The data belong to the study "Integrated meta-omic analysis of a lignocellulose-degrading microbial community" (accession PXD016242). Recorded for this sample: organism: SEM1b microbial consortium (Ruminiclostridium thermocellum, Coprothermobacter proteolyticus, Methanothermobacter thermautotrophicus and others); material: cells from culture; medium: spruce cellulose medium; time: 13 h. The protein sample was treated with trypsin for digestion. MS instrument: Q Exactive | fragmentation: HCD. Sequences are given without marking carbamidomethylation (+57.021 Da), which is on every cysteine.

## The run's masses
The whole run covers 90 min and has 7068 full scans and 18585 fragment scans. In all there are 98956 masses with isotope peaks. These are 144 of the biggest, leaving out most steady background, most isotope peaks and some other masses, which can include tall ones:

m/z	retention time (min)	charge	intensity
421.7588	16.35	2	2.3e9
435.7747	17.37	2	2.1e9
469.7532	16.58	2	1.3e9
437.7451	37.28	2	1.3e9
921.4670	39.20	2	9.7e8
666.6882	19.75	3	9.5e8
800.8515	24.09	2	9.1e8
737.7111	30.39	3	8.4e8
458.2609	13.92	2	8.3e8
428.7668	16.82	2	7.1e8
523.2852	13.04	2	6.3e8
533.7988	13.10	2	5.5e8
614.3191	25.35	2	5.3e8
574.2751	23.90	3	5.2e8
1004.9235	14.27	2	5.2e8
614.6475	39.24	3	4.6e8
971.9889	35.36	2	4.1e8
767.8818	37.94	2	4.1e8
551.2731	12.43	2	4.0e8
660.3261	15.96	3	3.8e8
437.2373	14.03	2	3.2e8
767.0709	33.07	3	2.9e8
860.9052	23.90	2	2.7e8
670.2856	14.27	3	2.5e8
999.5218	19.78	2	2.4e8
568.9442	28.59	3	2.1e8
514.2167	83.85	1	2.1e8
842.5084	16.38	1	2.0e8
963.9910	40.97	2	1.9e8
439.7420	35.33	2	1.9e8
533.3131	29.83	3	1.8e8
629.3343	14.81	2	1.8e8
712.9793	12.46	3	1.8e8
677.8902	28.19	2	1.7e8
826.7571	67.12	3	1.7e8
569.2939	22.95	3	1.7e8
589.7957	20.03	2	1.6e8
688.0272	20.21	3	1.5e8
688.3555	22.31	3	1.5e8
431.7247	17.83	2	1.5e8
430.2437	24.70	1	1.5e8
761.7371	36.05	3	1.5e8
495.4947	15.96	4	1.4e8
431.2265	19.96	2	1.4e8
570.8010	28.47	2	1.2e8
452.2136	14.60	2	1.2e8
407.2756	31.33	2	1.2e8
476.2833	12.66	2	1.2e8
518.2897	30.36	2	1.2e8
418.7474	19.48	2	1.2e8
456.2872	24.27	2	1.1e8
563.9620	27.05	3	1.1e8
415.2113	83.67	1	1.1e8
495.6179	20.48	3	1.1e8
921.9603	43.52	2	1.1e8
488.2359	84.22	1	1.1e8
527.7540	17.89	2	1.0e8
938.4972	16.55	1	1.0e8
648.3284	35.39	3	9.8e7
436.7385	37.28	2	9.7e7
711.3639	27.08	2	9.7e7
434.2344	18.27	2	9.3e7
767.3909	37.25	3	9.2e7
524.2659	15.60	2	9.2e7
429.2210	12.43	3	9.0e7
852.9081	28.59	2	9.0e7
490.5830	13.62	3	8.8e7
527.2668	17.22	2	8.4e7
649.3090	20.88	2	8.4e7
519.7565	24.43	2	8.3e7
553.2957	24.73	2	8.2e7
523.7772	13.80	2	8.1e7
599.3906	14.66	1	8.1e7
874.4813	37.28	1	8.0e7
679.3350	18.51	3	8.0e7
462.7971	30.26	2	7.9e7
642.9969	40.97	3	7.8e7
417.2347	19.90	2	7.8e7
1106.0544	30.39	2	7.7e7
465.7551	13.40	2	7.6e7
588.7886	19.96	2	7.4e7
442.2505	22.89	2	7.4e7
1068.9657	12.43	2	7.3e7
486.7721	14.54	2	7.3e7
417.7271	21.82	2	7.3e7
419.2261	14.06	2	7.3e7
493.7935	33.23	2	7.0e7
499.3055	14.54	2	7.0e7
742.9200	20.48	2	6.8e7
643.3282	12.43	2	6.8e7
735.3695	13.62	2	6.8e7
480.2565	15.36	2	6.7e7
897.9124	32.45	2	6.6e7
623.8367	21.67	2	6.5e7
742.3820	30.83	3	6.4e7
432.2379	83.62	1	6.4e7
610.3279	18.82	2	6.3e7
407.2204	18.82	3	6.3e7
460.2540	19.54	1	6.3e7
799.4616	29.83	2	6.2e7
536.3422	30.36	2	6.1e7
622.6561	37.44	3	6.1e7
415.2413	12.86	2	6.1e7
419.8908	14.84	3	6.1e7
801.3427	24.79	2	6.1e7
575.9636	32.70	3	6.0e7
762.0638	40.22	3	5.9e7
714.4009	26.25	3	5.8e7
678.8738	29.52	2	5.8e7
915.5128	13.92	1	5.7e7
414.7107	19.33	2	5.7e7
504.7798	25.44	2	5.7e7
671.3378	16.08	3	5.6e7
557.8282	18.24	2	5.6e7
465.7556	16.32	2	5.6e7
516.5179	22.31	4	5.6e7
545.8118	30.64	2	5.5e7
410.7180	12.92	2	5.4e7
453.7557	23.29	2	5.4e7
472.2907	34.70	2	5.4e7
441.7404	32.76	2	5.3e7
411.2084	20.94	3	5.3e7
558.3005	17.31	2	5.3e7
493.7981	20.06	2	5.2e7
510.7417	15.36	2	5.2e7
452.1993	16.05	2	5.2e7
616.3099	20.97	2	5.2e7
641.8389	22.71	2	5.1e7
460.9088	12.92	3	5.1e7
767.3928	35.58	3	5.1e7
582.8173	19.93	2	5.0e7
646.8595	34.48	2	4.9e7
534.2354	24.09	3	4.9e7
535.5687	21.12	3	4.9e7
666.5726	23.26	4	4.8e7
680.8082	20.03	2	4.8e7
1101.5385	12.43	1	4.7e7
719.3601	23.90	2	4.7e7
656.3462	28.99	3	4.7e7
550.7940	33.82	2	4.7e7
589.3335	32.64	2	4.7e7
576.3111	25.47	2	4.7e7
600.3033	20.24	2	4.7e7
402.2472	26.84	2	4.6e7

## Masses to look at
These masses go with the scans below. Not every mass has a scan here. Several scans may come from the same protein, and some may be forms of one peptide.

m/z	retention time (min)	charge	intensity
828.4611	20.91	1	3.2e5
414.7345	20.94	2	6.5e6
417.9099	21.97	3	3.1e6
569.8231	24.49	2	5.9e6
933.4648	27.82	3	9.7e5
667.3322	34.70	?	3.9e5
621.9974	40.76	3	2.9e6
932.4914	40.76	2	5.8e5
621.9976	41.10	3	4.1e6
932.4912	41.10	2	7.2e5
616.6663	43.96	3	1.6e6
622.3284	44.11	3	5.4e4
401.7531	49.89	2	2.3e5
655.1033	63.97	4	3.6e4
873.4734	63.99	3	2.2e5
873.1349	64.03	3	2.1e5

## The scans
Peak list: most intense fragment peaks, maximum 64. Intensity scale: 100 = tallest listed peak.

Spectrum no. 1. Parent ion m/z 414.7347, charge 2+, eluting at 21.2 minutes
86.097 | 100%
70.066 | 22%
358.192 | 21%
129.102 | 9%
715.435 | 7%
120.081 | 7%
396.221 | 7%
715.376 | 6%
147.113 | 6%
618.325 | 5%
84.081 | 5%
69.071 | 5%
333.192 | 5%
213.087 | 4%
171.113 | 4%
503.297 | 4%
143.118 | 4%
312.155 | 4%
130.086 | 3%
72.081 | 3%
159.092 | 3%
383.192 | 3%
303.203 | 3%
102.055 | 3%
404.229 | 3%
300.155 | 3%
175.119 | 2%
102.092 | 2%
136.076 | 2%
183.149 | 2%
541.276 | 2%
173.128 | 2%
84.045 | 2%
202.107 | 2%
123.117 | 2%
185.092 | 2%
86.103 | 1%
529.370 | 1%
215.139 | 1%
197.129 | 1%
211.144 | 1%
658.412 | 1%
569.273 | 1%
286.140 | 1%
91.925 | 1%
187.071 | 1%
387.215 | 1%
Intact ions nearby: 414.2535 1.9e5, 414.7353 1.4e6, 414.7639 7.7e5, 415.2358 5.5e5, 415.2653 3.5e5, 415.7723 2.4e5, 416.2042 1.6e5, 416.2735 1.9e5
What it could be:
  IPDVAWK [very strong]
From: Alkaline-shock protein (Cst_c07880, L7VM21, Thermoclostridium stercorarium)
Ions assigned:
- P immonium, 70.07
- V immonium, 72.08
- K-17 immonium, 84.08
- L/I immonium, 86.10
- y1-18, 129.10
- y1-17, 130.09
- int. VA-28, 143.12
- y1, 147.11
- W immonium, 159.09
- int. VA, 171.11
- a2, 183.15
- int. PD-28, 185.09
- b2, 211.14
- int. PD, 213.09
- int. DVA, 286.14
- int. PDV, 312.16
- y2, 333.19
- y6^2+, 358.19
- int. PDVA, 383.19
- y3, 404.23
- y4, 503.30
- int. PDVAW, 569.27
- y5, 618.33
- y6, 715.38

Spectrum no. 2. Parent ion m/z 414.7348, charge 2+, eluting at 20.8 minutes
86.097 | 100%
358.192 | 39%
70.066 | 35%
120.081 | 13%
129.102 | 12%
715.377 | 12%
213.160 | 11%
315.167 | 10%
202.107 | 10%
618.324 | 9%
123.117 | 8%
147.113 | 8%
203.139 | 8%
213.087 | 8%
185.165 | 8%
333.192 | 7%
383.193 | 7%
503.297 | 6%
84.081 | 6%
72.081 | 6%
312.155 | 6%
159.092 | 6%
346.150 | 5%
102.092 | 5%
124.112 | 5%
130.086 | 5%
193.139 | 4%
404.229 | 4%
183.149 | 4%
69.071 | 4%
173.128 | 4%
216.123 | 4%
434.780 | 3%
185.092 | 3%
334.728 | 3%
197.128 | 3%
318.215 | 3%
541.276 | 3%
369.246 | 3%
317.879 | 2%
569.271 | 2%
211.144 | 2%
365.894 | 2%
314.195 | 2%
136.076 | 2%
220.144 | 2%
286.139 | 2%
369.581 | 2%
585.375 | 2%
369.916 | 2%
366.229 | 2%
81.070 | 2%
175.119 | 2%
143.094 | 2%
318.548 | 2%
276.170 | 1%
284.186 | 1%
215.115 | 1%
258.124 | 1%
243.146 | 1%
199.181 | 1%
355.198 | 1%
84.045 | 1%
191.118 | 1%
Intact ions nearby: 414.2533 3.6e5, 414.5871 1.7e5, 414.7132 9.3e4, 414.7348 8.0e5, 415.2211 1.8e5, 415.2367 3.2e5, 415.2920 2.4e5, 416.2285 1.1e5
Same precursor as scan 1 and at about the same time. Recurring here: scan 1's b2, y1, y2, y3, y4, y5, y6 and y6^2+.
What it could be:
  IPDVAWK [very strong]
From: Alkaline-shock protein (Cst_c07880, L7VM21, Thermoclostridium stercorarium)
Ions assigned:
- P immonium, 70.07
- V immonium, 72.08
- K-17 immonium, 84.08
- L/I immonium, 86.10
- y1-18, 129.10
- y1-17, 130.09
- y1, 147.11
- W immonium, 159.09
- a2, 183.15
- int. PD-28, 185.09
- b2, 211.14
- int. PD, 213.09
- int. AW, 258.12
- int. DVA, 286.14
- int. PDV, 312.16
- y2, 333.19
- y6^2+, 358.19
- int. PDVA, 383.19
- y3, 404.23
- y4, 503.30
- int. PDVAW, 569.27
- y5, 618.32
- y6, 715.38

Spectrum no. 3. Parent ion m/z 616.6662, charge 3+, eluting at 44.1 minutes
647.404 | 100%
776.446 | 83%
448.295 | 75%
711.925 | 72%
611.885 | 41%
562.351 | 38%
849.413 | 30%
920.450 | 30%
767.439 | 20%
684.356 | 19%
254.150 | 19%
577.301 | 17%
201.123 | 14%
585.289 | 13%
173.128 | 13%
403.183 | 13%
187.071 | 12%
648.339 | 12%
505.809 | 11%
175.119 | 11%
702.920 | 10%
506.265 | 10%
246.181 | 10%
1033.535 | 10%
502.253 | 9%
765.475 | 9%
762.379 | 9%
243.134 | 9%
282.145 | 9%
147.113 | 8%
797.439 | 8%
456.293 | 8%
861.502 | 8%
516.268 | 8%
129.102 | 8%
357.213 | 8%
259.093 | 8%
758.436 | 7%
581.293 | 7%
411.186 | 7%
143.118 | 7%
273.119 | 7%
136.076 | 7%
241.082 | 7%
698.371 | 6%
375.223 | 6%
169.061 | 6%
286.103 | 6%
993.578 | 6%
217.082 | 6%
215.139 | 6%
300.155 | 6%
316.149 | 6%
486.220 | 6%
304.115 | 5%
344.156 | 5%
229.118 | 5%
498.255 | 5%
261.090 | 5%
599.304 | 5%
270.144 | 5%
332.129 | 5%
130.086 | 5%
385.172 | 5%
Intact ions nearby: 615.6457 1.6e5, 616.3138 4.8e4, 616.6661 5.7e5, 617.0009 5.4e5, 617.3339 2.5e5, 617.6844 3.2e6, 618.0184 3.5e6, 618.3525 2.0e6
What it could be:
  ISSEVVSIIASNAAMEVK [very strong]
From: Alkaline-shock protein (Cst_c07880, L7VM21, Thermoclostridium stercorarium)
Ions assigned:
- y1-18, 129.10
- y1-17, 130.09
- y1, 147.11
- a2, 173.13
- b2, 201.12
- y2, 246.18
- b3-18, 270.14
- int. ASN, 273.12
- int. SSE-18, 286.10
- int. SSE, 304.12
- int. SEV, 316.15
- int. AME, 332.13
- int. ASNA, 344.16
- y3-18, 357.21
- y3, 375.22
- int. SSEV, 403.18
- b5-18, 498.26
- y4, 506.27
- b5, 516.27
- y5, 577.30
- y6, 648.34
- b7-18, 684.36
- y7, 762.38
- b8-18, 797.44
- y8, 849.41
- y9, 920.45
- y10, 1033.54

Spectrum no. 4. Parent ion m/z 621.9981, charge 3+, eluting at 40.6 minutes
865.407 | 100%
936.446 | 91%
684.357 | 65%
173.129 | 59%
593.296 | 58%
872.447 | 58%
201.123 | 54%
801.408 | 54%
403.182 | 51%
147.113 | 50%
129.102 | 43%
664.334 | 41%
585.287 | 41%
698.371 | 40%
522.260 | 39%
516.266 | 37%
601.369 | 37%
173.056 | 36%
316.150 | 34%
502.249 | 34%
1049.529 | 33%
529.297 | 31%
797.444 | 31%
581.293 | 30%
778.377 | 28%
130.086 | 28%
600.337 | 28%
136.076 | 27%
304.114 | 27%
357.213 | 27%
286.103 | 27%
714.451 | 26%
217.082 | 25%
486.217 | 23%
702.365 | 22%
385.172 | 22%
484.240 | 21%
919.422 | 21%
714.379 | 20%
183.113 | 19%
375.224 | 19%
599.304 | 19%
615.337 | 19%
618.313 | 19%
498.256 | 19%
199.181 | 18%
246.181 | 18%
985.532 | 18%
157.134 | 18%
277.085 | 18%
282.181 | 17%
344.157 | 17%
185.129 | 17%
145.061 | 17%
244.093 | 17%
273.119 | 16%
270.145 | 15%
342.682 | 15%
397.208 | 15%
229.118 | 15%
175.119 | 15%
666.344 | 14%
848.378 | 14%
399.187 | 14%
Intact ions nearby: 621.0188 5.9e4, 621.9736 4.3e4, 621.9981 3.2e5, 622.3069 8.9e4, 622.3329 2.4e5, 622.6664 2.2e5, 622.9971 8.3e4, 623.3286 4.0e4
Against scan 3, this peptide measures about 16.00 Da heavier. The peaks in common include that scan's b2, b5, y1, y2 and y3. Shifted by that mass: scan 3's y4 to 522.26, y5 to 593.30, y6 to 664.33, y7 to 778.38, y8 to 865.41.
What it could be:
  ISSEVVSIIASNAAM(ox)EVK [very strong]
From: Alkaline-shock protein (Cst_c07880, L7VM21, Thermoclostridium stercorarium)
Ions assigned:
- y1-18, 129.10
- y1-17, 130.09
- y1, 147.11
- int. IA-28, 157.13
- a2, 173.13
- b2-18, 183.11
- int. IA, 185.13
- b2, 201.12
- int. SE, 217.08
- int. EV, 229.12
- y2, 246.18
- b3-18, 270.15
- int. ASN, 273.12
- int. M(ox)E, 277.09
- int. SSE-18, 286.10
- int. SSE, 304.11
- int. SEV, 316.15
- int. ASNA, 344.16
- y3-18, 357.21
- y3, 375.22
- b4-18, 399.19
- int. SSEV, 403.18
- b5-18, 498.26
- b5, 516.27
- y4, 522.26
- y5-64, 529.30
- y5, 593.30
- y6-64, 600.34
- b6, 615.34
- y6, 664.33
- y13-17^2+, 666.34
- b7-18, 684.36
- b7, 702.37
- y7-64, 714.38
- y7, 778.38
- b8-18, 797.44
- y8-64, 801.41
- y8-17, 848.38
- y8, 865.41
- y9-64, 872.45
- y9-17, 919.42
- y9, 936.45
- y10-64, 985.53
- y10, 1049.53

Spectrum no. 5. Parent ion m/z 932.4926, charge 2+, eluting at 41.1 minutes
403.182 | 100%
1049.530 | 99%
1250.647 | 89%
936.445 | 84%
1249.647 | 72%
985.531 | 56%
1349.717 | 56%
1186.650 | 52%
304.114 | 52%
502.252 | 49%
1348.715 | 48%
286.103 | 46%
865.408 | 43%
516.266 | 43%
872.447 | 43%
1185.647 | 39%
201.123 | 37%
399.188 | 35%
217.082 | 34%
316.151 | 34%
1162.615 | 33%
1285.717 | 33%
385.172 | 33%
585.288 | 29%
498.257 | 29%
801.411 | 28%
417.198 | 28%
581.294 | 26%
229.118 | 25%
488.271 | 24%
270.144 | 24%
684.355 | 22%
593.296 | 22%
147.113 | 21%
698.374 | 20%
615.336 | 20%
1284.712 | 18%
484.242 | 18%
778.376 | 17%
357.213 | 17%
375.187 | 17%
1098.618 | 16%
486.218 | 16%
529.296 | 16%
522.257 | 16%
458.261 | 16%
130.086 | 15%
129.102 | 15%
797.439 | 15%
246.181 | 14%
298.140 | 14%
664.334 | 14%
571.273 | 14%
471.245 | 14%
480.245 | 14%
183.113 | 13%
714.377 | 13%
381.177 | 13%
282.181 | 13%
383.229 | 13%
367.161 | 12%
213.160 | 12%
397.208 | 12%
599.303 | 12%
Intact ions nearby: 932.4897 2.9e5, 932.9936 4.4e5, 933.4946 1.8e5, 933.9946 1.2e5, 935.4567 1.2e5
The same neutral mass as scan 4, at another charge and at about the same time. Shared peaks include scan 4's y2, y4, y5, y6, y7, y8, y9 and y10.
What it could be:
  ISSEVVSIIASNAAM(ox)EVK [very strong]
From: Alkaline-shock protein (Cst_c07880, L7VM21, Thermoclostridium stercorarium)
Ions assigned:
- y1-18, 129.10
- y1-17, 130.09
- y1, 147.11
- b2-18, 183.11
- b2, 201.12
- int. SE, 217.08
- int. EV, 229.12
- y2, 246.18
- b3-18, 270.14
- int. SSE-18, 286.10
- int. SEV-18, 298.14
- int. SSE, 304.11
- int. SEV, 316.15
- y3-18, 357.21
- b4-18, 399.19
- int. SSEV, 403.18
- b4, 417.20
- y4-64, 458.26
- a5, 488.27
- b5-18, 498.26
- b5, 516.27
- y4, 522.26
- y5-64, 529.30
- y5, 593.30
- b6, 615.34
- y6, 664.33
- b7-18, 684.36
- y7-64, 714.38
- y7, 778.38
- b8-18, 797.44
- y8-64, 801.41
- y8, 865.41
- y9-64, 872.45
- y9, 936.45
- y10-64, 985.53
- y10, 1049.53
- y11-64, 1098.62
- y11, 1162.62
- y12-64, 1185.65
- y12-64 iso1, 1186.65
- y12, 1249.65
- y12 iso1, 1250.65
- y13-64, 1284.71
- y13, 1348.72
- y13 iso1, 1349.72

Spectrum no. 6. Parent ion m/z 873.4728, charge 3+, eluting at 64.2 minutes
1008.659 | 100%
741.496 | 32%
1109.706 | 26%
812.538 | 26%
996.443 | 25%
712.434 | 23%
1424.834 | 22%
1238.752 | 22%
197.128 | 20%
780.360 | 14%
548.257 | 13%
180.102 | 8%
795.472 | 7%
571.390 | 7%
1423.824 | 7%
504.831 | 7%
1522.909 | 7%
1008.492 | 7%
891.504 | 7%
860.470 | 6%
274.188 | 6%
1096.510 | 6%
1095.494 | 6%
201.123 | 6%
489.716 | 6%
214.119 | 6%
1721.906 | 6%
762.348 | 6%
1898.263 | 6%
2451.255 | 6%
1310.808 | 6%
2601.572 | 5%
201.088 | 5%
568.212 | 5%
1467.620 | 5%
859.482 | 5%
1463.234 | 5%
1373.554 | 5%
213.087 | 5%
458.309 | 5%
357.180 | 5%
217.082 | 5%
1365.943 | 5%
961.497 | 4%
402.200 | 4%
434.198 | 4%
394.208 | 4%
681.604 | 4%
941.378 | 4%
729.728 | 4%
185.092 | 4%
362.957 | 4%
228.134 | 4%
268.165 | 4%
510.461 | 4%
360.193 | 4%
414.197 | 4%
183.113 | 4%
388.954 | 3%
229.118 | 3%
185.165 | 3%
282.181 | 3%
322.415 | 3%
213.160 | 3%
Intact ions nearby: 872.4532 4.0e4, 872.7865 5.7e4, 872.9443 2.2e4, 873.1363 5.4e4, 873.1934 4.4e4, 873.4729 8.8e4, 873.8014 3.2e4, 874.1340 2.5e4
What it could be:
  IM(ox)GFSEVSEVVGGAETPVAGILLGIR at M+1 [strong]
From: CheY-P phosphatase CheC (cheC, L7VLX2, Thermoclostridium stercorarium)
Ions assigned:
- b2-64, 197.13
- int. AE, 201.09
- int. EV-28, 201.12
- int. VGG, 214.12
- int. SE, 217.08
- int. VAG, 228.13
- int. EV, 229.12
- int. PVA, 268.17
- y4, 458.31
- y10^2+, 504.83
- y5, 571.39
- y7, 741.50
- b7-18, 762.35
- b7, 780.36
- y8, 812.54
- b9, 996.44
- y10, 1008.66
- b10, 1095.49
- y11, 1109.71
- y12, 1238.75
- y15, 1423.82
- y15 iso1, 1424.83
- y16, 1522.91

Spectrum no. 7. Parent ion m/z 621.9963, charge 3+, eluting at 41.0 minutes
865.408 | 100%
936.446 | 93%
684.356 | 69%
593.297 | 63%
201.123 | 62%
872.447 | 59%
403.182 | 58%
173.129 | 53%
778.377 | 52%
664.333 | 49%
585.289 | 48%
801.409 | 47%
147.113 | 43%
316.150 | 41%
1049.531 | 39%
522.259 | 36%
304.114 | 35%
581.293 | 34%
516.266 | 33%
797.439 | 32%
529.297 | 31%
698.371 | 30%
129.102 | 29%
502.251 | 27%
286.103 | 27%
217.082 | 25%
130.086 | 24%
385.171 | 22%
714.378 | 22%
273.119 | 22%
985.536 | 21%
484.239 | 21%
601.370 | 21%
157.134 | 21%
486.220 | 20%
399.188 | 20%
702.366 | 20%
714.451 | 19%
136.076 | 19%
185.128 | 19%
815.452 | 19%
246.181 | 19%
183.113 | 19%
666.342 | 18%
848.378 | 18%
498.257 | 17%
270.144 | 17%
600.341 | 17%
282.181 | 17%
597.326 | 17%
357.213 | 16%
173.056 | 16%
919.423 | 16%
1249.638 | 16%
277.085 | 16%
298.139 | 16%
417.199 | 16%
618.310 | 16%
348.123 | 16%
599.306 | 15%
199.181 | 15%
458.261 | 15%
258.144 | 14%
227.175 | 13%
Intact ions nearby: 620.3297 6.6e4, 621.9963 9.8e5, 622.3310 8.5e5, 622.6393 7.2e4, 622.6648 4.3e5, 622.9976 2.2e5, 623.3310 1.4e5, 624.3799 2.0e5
The same neutral mass as scan 5, in a different charge state and at about the same time. Recurring here: scan 5's y4, y5, y6, y7, y8, y9, y10 and y12.
What it could be:
  ISSEVVSIIASNAAM(ox)EVK [very strong]
From: Alkaline-shock protein (Cst_c07880, L7VM21, Thermoclostridium stercorarium)
Ions assigned:
- y1-18, 129.10
- y1-17, 130.09
- y1, 147.11
- int. IA-28, 157.13
- a2, 173.13
- b2-18, 183.11
- int. IA, 185.13
- int. II-28, 199.18
- b2, 201.12
- int. SE, 217.08
- int. II, 227.18
- y2, 246.18
- b3-18, 270.14
- int. ASN, 273.12
- int. M(ox)E, 277.09
- int. SSE-18, 286.10
- int. SEV-18, 298.14
- int. SSE, 304.11
- int. SEV, 316.15
- int. AM(ox)E, 348.12
- y3-18, 357.21
- b4-18, 399.19
- int. SSEV, 403.18
- b4, 417.20
- y4-64, 458.26
- b5-18, 498.26
- b5, 516.27
- y4, 522.26
- y5-64, 529.30
- y5, 593.30
- b6-18, 597.33
- y6, 664.33
- y13-17^2+, 666.34
- b7-18, 684.36
- b7, 702.37
- y7-64, 714.38
- y7, 778.38
- b8-18, 797.44
- y8-64, 801.41
- b8, 815.45
- y8-17, 848.38
- y8, 865.41
- y9-64, 872.45
- y9-17, 919.42
- y9, 936.45
- y10-64, 985.54
- y10, 1049.53
- y12, 1249.64

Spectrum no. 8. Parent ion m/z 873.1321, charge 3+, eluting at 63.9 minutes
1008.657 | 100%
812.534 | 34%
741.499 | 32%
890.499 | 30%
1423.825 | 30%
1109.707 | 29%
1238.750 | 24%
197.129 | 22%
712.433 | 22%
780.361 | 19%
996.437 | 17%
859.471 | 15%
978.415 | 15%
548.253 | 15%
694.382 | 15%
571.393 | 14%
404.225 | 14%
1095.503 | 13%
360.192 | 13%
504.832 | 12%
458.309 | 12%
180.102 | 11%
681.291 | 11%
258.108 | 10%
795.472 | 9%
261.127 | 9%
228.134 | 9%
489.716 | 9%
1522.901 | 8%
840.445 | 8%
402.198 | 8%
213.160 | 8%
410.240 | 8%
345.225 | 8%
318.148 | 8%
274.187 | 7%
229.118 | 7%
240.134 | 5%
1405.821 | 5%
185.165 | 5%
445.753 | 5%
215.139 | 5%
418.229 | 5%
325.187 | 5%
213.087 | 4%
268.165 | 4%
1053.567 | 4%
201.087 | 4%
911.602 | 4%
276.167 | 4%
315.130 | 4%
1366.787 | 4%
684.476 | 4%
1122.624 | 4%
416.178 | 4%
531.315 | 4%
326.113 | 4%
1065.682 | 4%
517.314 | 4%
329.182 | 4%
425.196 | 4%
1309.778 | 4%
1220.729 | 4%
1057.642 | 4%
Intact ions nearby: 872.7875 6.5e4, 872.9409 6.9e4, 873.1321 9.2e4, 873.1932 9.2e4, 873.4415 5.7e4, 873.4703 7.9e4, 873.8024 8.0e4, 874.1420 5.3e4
What it could be:
  IM(ox)GFSEVSEVVGGAETPVAGILLGIR [strong]
From: CheY-P phosphatase CheC (cheC, L7VLX2, Thermoclostridium stercorarium)
Ions assigned:
- b2-64, 197.13
- int. AE, 201.09
- int. VAG, 228.13
- int. EV, 229.12
- int. GAE, 258.11
- b2, 261.13
- int. PVA, 268.17
- int. GGAE, 315.13
- b3, 318.15
- int. PVAG, 325.19
- y3, 345.23
- y4, 458.31
- y10^2+, 504.83
- y5, 571.39
- b6, 681.29
- y6, 684.48
- y7, 741.50
- b7, 780.36
- y8, 812.53
- y9, 911.60
- b9, 996.44
- y10, 1008.66
- b10, 1095.50
- y11, 1109.71
- y12-18, 1220.73
- y12, 1238.75
- y13, 1309.78
- y15-18, 1405.82
- y15, 1423.83
- y16, 1522.90

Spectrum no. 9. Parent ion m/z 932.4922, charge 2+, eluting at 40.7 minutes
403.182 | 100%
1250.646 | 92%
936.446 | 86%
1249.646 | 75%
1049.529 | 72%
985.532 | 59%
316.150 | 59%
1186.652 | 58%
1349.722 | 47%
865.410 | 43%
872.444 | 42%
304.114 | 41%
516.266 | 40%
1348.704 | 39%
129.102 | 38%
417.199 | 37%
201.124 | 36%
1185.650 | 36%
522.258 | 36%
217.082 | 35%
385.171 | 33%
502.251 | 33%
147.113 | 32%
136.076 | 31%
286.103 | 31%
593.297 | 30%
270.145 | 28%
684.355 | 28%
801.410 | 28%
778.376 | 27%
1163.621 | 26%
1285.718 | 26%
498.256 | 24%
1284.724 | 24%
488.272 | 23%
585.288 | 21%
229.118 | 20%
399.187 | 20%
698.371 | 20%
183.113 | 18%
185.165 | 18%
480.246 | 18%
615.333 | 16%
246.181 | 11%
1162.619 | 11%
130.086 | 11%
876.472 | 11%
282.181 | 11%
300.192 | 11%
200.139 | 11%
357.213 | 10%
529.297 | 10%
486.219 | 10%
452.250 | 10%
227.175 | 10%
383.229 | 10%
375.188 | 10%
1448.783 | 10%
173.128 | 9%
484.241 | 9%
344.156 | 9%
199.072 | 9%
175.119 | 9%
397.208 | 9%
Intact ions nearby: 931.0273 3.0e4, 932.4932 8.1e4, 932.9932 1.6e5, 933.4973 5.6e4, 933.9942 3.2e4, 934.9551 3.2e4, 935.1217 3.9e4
The same precursor as scan 5 and at about the same time. Shared peaks include scan 5's y5, y7, y8, y9, y10, y11, y12 and y13.
What it could be:
  ISSEVVSIIASNAAM(ox)EVK [very strong]
From: Alkaline-shock protein (Cst_c07880, L7VM21, Thermoclostridium stercorarium)
Ions assigned:
- y1-18, 129.10
- y1-17, 130.09
- y1, 147.11
- a2, 173.13
- b2-18, 183.11
- b2, 201.12
- y2, 246.18
- b3-18, 270.15
- int. VSI-18, 282.18
- int. SSE-18, 286.10
- int. VSI, 300.19
- int. SSE, 304.11
- int. SEV, 316.15
- int. ASNA, 344.16
- y3-18, 357.21
- b4-18, 399.19
- int. SSEV, 403.18
- b4, 417.20
- a5, 488.27
- b5-18, 498.26
- b5, 516.27
- y4, 522.26
- y5-64, 529.30
- y5, 593.30
- b6, 615.33
- b7-18, 684.36
- y7, 778.38
- y8-64, 801.41
- y8, 865.41
- y9-64, 872.44
- y9, 936.45
- y10-64, 985.53
- y10, 1049.53
- y11, 1162.62
- y12-64, 1185.65
- y12, 1249.65
- y12 iso1, 1250.65
- y13-64, 1284.72
- y13-64 iso1, 1285.72
- y13, 1348.70

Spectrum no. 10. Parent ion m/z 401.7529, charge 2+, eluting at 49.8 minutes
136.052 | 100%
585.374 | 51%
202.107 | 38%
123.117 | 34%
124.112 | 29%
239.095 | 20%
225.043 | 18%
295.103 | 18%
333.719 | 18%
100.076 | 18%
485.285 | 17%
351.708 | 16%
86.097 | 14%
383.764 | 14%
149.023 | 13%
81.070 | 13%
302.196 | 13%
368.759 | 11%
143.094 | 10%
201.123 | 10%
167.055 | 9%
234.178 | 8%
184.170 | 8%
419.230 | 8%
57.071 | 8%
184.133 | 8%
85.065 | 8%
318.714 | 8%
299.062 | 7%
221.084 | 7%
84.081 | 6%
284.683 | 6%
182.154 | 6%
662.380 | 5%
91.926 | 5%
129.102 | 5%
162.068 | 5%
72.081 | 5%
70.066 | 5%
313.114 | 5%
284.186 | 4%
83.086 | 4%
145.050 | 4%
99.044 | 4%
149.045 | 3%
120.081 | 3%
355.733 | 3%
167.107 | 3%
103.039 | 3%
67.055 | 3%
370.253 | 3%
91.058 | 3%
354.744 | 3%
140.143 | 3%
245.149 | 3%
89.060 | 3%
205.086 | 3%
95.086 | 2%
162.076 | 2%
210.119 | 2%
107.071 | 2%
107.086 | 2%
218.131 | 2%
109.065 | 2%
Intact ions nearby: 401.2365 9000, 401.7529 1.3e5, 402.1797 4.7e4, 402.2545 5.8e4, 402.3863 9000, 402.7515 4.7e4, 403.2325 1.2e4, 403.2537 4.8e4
What it could be: no peptide assigned

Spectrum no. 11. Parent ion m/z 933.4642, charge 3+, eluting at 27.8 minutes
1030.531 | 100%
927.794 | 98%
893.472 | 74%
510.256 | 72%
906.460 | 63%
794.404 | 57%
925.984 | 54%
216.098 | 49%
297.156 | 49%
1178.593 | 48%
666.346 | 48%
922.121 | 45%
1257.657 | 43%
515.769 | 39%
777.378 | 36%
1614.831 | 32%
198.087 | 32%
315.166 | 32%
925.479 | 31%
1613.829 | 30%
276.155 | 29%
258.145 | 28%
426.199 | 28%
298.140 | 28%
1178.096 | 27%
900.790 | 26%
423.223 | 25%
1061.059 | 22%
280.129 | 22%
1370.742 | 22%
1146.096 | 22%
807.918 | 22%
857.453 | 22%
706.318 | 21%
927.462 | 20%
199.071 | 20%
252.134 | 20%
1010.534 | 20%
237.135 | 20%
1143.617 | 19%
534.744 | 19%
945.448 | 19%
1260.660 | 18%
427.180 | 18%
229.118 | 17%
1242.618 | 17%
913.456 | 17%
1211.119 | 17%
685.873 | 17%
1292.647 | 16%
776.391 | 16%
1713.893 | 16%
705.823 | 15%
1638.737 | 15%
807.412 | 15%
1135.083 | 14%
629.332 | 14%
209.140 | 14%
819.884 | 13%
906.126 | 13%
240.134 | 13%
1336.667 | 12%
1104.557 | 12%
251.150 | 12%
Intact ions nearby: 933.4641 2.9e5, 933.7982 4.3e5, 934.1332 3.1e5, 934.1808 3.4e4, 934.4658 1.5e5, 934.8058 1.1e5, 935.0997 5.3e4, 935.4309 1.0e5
What it could be: unidentified

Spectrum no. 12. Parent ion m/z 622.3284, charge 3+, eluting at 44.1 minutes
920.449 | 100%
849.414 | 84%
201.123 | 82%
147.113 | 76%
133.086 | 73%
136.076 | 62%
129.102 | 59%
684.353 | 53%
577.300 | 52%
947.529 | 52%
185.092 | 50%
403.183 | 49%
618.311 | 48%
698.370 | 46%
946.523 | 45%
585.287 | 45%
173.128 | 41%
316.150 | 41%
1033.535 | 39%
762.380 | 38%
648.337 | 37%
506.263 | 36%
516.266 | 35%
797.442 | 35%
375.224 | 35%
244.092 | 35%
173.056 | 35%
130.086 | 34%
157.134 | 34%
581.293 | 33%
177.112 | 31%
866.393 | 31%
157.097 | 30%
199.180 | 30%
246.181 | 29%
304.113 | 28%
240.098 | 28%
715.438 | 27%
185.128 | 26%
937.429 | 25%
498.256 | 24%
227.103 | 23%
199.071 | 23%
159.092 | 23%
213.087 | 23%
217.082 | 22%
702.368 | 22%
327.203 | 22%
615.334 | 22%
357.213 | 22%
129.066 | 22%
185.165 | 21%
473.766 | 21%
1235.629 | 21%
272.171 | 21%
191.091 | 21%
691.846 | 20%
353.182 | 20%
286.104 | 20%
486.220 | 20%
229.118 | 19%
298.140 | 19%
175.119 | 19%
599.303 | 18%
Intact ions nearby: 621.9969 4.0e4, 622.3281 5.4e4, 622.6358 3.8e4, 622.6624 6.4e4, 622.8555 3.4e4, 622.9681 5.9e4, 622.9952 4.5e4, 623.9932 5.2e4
Relative to scan 4, the neutral mass is about 0.99 Da heavier. Shared peaks include scan 4's b2, b5, b6, b7, y1, y2 and y3. Moved by the same mass: that scan's y8 to 866.39, y9 to 937.43.
What it could be:
  ISSEVVSIIASN(deam)AAM(ox)EVK [strong]
From: Alkaline-shock protein (Cst_c07880, L7VM21, Thermoclostridium stercorarium)
Ions assigned:
- y1-18, 129.10
- y1-17, 130.09
- y1, 147.11
- a2, 173.13
- b2, 201.12
- y2, 246.18
- int. SSE-18, 286.10
- int. SEV-18, 298.14
- int. SSE, 304.11
- int. SEV, 316.15
- y3-18, 357.21
- y3, 375.22
- int. SSEV, 403.18
- b5-18, 498.26
- b5, 516.27
- b6, 615.33
- b7-18, 684.35
- b7, 702.37
- b8-18, 797.44
- y8, 866.39
- y9, 937.43

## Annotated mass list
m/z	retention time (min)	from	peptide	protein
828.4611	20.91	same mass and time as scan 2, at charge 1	IPDVAWK	Alkaline-shock protein (L7VM21)
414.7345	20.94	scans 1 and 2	IPDVAWK	Alkaline-shock protein (L7VM21)
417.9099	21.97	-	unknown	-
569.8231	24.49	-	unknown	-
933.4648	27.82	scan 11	unknown	-
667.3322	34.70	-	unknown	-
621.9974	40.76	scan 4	ISSEVVSIIASNAAM(ox)EVK	Alkaline-shock protein (L7VM21)
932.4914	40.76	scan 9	ISSEVVSIIASNAAM(ox)EVK	Alkaline-shock protein (L7VM21)
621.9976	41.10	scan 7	ISSEVVSIIASNAAM(ox)EVK	Alkaline-shock protein (L7VM21)
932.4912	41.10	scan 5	ISSEVVSIIASNAAM(ox)EVK	Alkaline-shock protein (L7VM21)
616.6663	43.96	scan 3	ISSEVVSIIASNAAMEVK	Alkaline-shock protein (L7VM21)
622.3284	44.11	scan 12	ISSEVVSIIASN(deam)AAM(ox)EVK	Alkaline-shock protein (L7VM21)
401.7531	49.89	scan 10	unknown	-
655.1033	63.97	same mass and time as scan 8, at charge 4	IM(ox)GFSEVSEVVGGAETPVAGILLGIR	cheC
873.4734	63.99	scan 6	IM(ox)GFSEVSEVVGGAETPVAGILLGIR at M+1	cheC
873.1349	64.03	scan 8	IM(ox)GFSEVSEVVGGAETPVAGILLGIR	cheC

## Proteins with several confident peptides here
- Scans 1, 2, 3, 4, 5, 7, 9 and 12: 2 peptides of Alkaline-shock protein (Cst_c07880, L7VM21, Thermoclostridium stercorarium). These scans cover residues 30-47 and 98-104 of its 152 residues.